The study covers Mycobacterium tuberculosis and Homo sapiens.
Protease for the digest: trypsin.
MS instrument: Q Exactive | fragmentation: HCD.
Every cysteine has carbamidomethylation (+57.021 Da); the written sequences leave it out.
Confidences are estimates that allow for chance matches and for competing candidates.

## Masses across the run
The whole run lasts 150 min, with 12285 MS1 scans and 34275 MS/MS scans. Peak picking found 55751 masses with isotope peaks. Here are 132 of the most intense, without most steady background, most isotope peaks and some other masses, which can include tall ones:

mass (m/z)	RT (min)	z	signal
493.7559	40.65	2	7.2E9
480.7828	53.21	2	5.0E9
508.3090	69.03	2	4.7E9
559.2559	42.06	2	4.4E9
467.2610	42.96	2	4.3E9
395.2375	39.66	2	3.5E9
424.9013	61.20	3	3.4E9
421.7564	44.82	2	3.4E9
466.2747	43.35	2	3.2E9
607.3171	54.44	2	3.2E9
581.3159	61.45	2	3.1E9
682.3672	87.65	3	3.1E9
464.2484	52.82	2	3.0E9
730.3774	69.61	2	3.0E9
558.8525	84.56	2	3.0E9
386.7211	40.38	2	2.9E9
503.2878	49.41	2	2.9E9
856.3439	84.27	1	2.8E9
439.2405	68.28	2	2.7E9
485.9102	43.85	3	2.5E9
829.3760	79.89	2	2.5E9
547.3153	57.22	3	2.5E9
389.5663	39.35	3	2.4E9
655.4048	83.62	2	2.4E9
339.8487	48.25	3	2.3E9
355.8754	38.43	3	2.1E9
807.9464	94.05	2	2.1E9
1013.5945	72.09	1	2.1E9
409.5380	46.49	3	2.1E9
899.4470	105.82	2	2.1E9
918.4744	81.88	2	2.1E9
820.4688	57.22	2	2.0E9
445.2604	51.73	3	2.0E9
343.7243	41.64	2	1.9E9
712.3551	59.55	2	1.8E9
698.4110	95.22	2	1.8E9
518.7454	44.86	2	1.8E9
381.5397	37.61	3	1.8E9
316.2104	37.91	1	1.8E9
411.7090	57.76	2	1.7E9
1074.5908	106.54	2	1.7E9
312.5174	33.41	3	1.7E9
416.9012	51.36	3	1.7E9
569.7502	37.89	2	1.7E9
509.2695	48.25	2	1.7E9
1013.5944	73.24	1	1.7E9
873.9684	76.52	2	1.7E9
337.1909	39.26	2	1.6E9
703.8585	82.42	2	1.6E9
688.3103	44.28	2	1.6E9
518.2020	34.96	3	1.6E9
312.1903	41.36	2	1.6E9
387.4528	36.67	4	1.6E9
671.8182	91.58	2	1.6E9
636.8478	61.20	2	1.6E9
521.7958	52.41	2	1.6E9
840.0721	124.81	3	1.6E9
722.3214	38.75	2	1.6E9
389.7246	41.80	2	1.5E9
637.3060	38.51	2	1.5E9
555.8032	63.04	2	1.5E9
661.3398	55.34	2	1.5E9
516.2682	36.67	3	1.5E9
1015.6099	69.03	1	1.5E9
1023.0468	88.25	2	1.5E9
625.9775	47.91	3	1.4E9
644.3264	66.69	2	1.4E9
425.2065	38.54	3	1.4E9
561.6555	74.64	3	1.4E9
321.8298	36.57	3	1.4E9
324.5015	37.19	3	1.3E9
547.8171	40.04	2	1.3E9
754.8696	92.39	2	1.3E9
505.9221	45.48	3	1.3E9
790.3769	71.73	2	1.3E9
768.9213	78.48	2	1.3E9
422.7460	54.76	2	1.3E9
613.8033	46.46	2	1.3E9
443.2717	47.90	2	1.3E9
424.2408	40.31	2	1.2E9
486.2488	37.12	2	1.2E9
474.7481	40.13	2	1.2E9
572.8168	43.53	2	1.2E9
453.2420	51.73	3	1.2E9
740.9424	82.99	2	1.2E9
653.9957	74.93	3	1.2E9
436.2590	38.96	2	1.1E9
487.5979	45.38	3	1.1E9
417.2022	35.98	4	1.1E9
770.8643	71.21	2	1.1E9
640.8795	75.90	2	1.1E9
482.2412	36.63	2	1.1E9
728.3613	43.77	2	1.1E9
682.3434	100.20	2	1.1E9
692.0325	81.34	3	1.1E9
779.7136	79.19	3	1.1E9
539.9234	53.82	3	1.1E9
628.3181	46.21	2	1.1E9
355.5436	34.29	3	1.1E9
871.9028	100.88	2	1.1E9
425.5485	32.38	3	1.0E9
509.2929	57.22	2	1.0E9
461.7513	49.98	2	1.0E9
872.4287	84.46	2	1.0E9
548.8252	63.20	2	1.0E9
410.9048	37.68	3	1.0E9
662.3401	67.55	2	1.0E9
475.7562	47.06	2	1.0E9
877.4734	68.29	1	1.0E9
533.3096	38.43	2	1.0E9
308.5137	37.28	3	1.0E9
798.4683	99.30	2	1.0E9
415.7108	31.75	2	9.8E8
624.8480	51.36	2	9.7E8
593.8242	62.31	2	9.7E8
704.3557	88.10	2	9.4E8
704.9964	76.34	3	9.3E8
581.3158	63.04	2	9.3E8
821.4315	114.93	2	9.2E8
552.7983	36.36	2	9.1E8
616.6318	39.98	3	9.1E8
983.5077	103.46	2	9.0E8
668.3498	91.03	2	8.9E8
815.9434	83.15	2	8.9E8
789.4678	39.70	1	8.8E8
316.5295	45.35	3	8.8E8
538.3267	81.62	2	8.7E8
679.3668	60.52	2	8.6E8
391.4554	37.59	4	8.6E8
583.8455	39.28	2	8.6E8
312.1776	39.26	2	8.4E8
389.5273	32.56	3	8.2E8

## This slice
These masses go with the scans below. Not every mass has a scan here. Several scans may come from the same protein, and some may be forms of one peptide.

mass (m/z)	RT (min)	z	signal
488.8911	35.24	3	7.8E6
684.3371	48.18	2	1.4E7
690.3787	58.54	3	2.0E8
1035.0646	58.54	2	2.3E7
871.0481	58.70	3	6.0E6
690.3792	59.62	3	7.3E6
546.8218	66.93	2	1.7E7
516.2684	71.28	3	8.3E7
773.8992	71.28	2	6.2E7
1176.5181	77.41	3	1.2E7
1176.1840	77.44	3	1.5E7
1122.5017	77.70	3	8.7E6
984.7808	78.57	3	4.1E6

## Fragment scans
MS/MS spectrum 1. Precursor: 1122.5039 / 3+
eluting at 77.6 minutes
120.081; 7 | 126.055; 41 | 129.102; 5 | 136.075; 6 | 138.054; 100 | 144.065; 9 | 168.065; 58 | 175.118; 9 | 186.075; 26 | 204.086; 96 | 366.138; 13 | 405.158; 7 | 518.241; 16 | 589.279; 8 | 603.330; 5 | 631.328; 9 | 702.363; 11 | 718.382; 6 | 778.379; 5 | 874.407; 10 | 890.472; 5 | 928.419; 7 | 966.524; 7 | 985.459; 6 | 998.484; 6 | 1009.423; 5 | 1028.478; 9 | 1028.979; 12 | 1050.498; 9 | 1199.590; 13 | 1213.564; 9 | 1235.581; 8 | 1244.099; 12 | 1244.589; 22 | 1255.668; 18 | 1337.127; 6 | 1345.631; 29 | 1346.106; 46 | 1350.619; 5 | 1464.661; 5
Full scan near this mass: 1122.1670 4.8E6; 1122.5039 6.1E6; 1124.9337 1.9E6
Candidates: unidentified

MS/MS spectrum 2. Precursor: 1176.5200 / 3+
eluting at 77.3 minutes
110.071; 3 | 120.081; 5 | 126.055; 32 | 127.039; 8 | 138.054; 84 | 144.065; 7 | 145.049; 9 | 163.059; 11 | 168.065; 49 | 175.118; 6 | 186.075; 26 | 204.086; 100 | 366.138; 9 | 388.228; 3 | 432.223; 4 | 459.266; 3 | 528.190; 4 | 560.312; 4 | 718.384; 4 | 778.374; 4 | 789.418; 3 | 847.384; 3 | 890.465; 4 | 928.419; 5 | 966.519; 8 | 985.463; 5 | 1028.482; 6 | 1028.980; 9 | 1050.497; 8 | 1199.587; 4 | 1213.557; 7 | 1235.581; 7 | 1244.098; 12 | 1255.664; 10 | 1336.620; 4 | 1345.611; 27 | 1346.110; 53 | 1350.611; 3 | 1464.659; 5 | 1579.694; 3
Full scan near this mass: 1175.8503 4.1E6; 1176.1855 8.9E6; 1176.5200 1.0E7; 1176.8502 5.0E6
Candidates: unidentified

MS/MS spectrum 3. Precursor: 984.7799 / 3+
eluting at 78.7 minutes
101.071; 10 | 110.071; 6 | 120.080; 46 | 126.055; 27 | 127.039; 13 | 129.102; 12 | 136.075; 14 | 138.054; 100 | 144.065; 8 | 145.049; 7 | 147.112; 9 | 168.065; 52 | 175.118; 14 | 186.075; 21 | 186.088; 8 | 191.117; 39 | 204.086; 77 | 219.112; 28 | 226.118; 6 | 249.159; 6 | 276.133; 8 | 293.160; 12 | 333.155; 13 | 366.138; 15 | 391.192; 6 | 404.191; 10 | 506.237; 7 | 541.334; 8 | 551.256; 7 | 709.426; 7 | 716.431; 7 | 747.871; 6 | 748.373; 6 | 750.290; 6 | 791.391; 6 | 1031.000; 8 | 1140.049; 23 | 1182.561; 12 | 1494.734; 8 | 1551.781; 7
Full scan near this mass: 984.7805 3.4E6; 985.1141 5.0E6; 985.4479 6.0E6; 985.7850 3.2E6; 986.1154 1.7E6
Candidates: none found

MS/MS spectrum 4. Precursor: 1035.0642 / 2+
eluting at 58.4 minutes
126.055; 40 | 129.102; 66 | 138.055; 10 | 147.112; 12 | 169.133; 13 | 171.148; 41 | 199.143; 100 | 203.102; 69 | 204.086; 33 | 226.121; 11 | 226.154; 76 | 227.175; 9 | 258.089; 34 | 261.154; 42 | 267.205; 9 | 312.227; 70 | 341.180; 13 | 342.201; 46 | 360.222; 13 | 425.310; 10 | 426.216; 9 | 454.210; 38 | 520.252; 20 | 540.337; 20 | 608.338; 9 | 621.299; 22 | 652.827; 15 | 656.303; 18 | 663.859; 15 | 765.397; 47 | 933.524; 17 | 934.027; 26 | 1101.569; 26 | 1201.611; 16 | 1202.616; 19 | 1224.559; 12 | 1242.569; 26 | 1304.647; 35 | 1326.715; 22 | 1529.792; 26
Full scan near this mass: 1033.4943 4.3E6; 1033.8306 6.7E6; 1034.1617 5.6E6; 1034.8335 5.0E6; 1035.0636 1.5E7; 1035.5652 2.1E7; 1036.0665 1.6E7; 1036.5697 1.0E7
Candidates:
* VVLLDPKPVAN[HexNAc]VTCVNK [85%]
From: Mucin-5B (MUC5B, Q9HC84)
Marked peaks: 147.112 = y1, 261.154 = y2, 360.222 = y3, 520.252 = y4, 621.299 = y5, 1304.647 = y10, 652.827 = y10^2+, 1529.792 = y12, 765.397 = y12^2+, 199.143 = b2, 312.227 = b3, 425.310 = b4, 540.337 = b5, 129.102 = y1-H2O, 171.148 = a2, 226.154 = PK internal, 227.175 = LL internal, 341.180 = DPK internal, 342.201 = LLD internal

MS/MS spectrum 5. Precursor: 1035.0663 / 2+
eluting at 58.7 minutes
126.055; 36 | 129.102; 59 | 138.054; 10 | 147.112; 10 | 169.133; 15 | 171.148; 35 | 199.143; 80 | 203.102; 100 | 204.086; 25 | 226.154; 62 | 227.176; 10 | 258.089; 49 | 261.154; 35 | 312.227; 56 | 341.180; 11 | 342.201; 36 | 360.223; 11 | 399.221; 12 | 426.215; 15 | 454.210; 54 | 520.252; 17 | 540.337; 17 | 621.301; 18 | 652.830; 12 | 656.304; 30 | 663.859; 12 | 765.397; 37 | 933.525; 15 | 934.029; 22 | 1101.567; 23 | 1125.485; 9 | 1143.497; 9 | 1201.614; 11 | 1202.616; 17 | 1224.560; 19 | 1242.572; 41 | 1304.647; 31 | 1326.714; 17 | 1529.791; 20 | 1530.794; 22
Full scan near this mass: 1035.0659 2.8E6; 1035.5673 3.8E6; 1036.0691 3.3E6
Same precursor as scan 4 and at about the same time. Shared peaks include that scan's y2, y3, y4, y5, y10, y10^2+, y12 and y12^2+.
Candidates:
* VVLLDPKPVAN[HexNAc]VTCVNK [80%]
From: Mucin-5B (MUC5B, Q9HC84), if the peptide is right
Marked peaks: 147.112 = y1, 261.154 = y2, 360.223 = y3, 520.252 = y4, 621.301 = y5, 1304.647 = y10, 652.830 = y10^2+, 1529.791 = y12, 765.397 = y12^2+, 199.143 = b2, 312.227 = b3, 540.337 = b5, 129.102 = y1-H2O, 171.148 = a2, 341.180 = DPK internal, 342.201 = LLD internal, 1530.794 = y12 isotope

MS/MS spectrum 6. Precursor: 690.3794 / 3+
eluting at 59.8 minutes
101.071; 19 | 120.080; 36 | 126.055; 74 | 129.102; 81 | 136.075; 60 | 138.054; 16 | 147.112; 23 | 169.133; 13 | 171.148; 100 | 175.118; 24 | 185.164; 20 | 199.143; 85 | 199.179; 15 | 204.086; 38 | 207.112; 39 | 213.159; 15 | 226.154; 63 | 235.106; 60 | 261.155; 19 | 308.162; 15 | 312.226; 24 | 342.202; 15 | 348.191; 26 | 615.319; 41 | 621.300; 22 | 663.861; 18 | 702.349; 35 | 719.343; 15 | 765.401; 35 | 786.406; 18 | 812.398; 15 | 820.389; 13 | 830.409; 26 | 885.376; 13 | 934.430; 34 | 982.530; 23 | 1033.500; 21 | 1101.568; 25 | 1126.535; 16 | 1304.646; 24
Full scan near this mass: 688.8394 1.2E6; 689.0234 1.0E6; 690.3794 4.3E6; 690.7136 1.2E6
Candidates:
* VVLLDPKPVAN[HexNAc]VTCVNK [35%]
From: Mucin-5B (MUC5B, Q9HC84), if the peptide is right
Marked peaks: 147.112 = y1, 261.155 = y2, 621.300 = y5, 1304.646 = y10, 765.401 = y12^2+, 199.143 = b2, 312.226 = b3, 129.102 = y1-H2O, 171.148 = a2, 342.202 = LLD internal

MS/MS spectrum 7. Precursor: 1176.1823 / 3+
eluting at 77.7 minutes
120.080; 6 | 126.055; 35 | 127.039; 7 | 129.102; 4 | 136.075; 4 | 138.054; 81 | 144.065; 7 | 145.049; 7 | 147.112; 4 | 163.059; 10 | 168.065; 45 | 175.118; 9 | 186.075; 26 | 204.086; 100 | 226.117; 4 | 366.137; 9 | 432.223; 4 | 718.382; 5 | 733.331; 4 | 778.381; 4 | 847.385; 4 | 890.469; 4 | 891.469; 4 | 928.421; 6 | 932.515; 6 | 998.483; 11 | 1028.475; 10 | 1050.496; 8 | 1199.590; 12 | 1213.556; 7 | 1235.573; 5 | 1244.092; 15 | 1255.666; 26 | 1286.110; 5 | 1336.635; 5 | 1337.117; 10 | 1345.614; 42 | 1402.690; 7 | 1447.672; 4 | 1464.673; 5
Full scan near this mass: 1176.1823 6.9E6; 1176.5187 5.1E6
Candidates:
* FGNLSLYLDNHYCTASATAAAAR plus an N-glycan near 1038 Da; its composition is open, taking the precursor as the M+1 isotope peak [90%]
From: Mucin-5B (MUC5B, Q9HC84)
Marked peaks: 175.118 = y1, 718.382 = y8, 890.469 = y10, 1050.496 = y11, 1213.556 = y12, 1464.673 = y14, 928.421 = y17^2+, 1028.475 = y19^2+, 432.223 = b4, 778.381 = b7-NH3, 138.054 = HexNAc fragment oxonium, 144.065 = HexNAc fragment oxonium, 168.065 = HexNAc-2H2O oxonium, 186.075 = HexNAc-H2O oxonium, 204.086 = HexNAc oxonium, 366.137 = HexHexNAc oxonium, 1244.092 = Y0^2+, 1345.614 = Y1^2+, 120.080 = imm. F, 136.075 = imm. Y, 891.469 = y10 isotope

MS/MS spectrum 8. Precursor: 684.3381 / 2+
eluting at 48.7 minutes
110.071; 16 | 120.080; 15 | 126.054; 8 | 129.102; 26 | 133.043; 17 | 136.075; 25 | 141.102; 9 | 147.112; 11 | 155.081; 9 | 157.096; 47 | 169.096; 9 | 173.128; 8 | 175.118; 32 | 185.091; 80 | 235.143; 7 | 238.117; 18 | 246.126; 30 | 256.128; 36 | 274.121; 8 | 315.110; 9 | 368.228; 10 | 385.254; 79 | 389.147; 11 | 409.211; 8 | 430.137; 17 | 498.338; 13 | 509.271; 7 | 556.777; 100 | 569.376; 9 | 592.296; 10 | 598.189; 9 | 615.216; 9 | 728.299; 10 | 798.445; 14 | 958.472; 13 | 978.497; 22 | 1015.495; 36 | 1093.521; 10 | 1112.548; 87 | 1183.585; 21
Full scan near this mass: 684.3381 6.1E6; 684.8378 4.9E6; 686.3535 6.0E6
Candidates:
* SPAPGCDNAIPLR [99%]
From: Mucin-5B (MUC5B, Q9HC84)
Marked peaks: 175.118 = y1, 385.254 = y3, 498.338 = y4, 569.376 = y5, 798.445 = y7, 958.472 = y8, 1015.495 = y9, 1112.548 = y10, 556.777 = y10^2+, 1183.585 = y11, 592.296 = y11^2+, 185.091 = b2, 256.128 = b3, 368.228 = y3-NH3, 238.117 = b3-H2O, 157.096 = a2, 141.102 = PA-CO internal, 155.081 = PG internal, 169.096 = PA internal, 315.110 = PGC internal, 430.137 = PGCD internal, 615.216 = PGCDNA internal, 133.043 = imm. C(cam)

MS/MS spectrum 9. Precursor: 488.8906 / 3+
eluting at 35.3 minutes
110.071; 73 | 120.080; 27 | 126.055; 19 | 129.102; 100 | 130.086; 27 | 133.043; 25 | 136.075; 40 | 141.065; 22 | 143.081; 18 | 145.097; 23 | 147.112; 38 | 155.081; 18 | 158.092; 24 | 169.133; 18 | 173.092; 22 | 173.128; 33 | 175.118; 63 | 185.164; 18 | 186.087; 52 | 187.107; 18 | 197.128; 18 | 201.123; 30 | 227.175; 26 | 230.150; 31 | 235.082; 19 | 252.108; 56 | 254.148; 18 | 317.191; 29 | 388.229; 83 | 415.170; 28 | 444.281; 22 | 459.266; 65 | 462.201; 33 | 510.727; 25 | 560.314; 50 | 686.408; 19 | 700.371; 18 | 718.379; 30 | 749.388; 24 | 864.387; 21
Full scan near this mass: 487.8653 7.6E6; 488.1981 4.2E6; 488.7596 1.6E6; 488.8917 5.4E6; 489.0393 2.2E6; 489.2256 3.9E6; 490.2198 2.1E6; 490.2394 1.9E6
Candidates:
* NHYCTASATAAAAR [99%]
From: Mucin-5B (MUC5B, Q9HC84)
Marked peaks: 175.118 = y1, 317.191 = y3, 388.229 = y4, 459.266 = y5, 560.314 = y6, 718.379 = y8, 252.108 = b2, 415.170 = b3, 158.092 = y1-NH3, 700.371 = y8-H2O, 235.082 = b2-NH3, 143.081 = AA internal, 145.097 = TA-CO internal, 155.081 = TA-H2O internal, 173.092 = TA internal, 110.071 = imm. H, 133.043 = imm. C(cam), 136.075 = imm. Y

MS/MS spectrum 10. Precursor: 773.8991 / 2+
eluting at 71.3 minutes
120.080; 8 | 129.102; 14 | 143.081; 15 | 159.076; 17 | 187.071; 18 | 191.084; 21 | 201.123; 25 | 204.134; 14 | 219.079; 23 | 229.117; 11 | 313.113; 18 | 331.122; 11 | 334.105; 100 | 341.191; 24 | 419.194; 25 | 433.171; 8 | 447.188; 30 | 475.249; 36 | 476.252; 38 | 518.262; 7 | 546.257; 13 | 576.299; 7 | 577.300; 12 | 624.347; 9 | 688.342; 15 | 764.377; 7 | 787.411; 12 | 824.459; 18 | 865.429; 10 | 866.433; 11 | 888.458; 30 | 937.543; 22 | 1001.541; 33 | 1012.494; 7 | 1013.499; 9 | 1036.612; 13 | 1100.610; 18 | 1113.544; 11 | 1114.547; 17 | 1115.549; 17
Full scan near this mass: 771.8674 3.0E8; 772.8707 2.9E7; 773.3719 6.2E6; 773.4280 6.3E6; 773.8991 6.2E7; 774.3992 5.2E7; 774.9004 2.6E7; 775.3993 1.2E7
Candidates:
* SMDIVLTVTM[Oxidation]VHGK [99%]
From: Mucin-5B (MUC5B, Q9HC84)
Marked peaks: 204.134 = y2, 341.191 = y3, 688.342 = y6, 787.411 = y7, 888.458 = y8, 1001.541 = y9, 1100.610 = y10, 219.079 = b2, 334.105 = b3, 447.188 = b4, 546.257 = b5, 129.102 = y1-H2O, 624.347 = y6-CH4SO, 824.459 = y8-CH4SO, 937.543 = y9-CH4SO, 1036.612 = y10-CH4SO, 191.084 = a2, 419.194 = a4, 518.262 = a5, 201.123 = TV internal, 229.117 = DI internal

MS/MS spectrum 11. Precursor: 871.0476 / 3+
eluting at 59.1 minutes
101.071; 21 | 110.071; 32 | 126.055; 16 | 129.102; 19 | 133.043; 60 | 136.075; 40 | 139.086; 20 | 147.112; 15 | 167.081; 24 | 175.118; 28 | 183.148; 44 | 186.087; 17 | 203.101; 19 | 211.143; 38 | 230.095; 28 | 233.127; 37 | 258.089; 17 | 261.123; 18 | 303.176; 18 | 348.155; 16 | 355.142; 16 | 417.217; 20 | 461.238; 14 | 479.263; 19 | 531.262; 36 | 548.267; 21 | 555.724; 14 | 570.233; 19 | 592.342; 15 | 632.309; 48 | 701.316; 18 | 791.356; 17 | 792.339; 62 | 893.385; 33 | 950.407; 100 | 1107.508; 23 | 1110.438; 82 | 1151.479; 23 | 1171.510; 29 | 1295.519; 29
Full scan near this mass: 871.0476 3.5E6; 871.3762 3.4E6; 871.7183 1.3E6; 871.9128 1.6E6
Candidates:
* LPYSLFHNNTEGQCGTCTNNQR [99%]
From: Mucin-5B (MUC5B, Q9HC84)
Marked peaks: 175.118 = y1, 303.176 = y2, 417.217 = y3, 531.262 = y4, 632.309 = y5, 792.339 = y6, 893.385 = y7, 950.407 = y8, 1110.438 = y9, 555.724 = y9^2+, 1295.519 = y11, 211.143 = b2, 461.238 = b4, 183.148 = a2, 186.087 = GQ internal, 233.127 = PY-CO internal, 261.123 = PY internal, 348.155 = PYS internal, 101.071 = imm. Q, 110.071 = imm. H, 133.043 = imm. C(cam), 136.075 = imm. Y
Probably co-isolated: VIEHIMEDLDTNADK, charge 2, m/z 871.91; its peaks: 147.112 = y1, 479.263 = b4, 548.267 = y5, 592.342 = b5, 1151.479 = y10

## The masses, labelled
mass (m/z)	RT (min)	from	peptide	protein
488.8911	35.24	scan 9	NHYCTASATAAAAR	MUC5B
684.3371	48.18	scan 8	SPAPGCDNAIPLR	MUC5B
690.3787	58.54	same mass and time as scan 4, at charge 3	VVLLDPKPVAN[HexNAc]VTCVNK	MUC5B
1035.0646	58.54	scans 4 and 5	VVLLDPKPVAN[HexNAc]VTCVNK	MUC5B
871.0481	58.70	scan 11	LPYSLFHNNTEGQCGTCTNNQR	MUC5B
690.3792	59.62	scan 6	VVLLDPKPVAN[HexNAc]VTCVNK (only a guess)	MUC5B, if the peptide is right
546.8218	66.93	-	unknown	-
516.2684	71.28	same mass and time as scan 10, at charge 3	SMDIVLTVTM[Oxidation]VHGK	MUC5B
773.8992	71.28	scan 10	SMDIVLTVTM[Oxidation]VHGK	MUC5B
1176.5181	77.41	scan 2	unknown	-
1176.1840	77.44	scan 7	FGNLSLYLDNHYCTASATAAAAR plus an N-glycan near 1038 Da; its composition is open, taking the precursor as the M+1 isotope peak	MUC5B
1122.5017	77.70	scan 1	unknown	-
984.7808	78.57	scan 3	unknown	-

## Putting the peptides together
- Scans 4, 7, 8, 9, 10 and 11: 6 peptides of Mucin-5B (MUC5B, Q9HC84). These scans cover residues 5002-5014, 5036-5052, 5109-5131, 5142-5155 and 5208-5229 of its 5762 residues. Scans 5 and 6 may belong here too.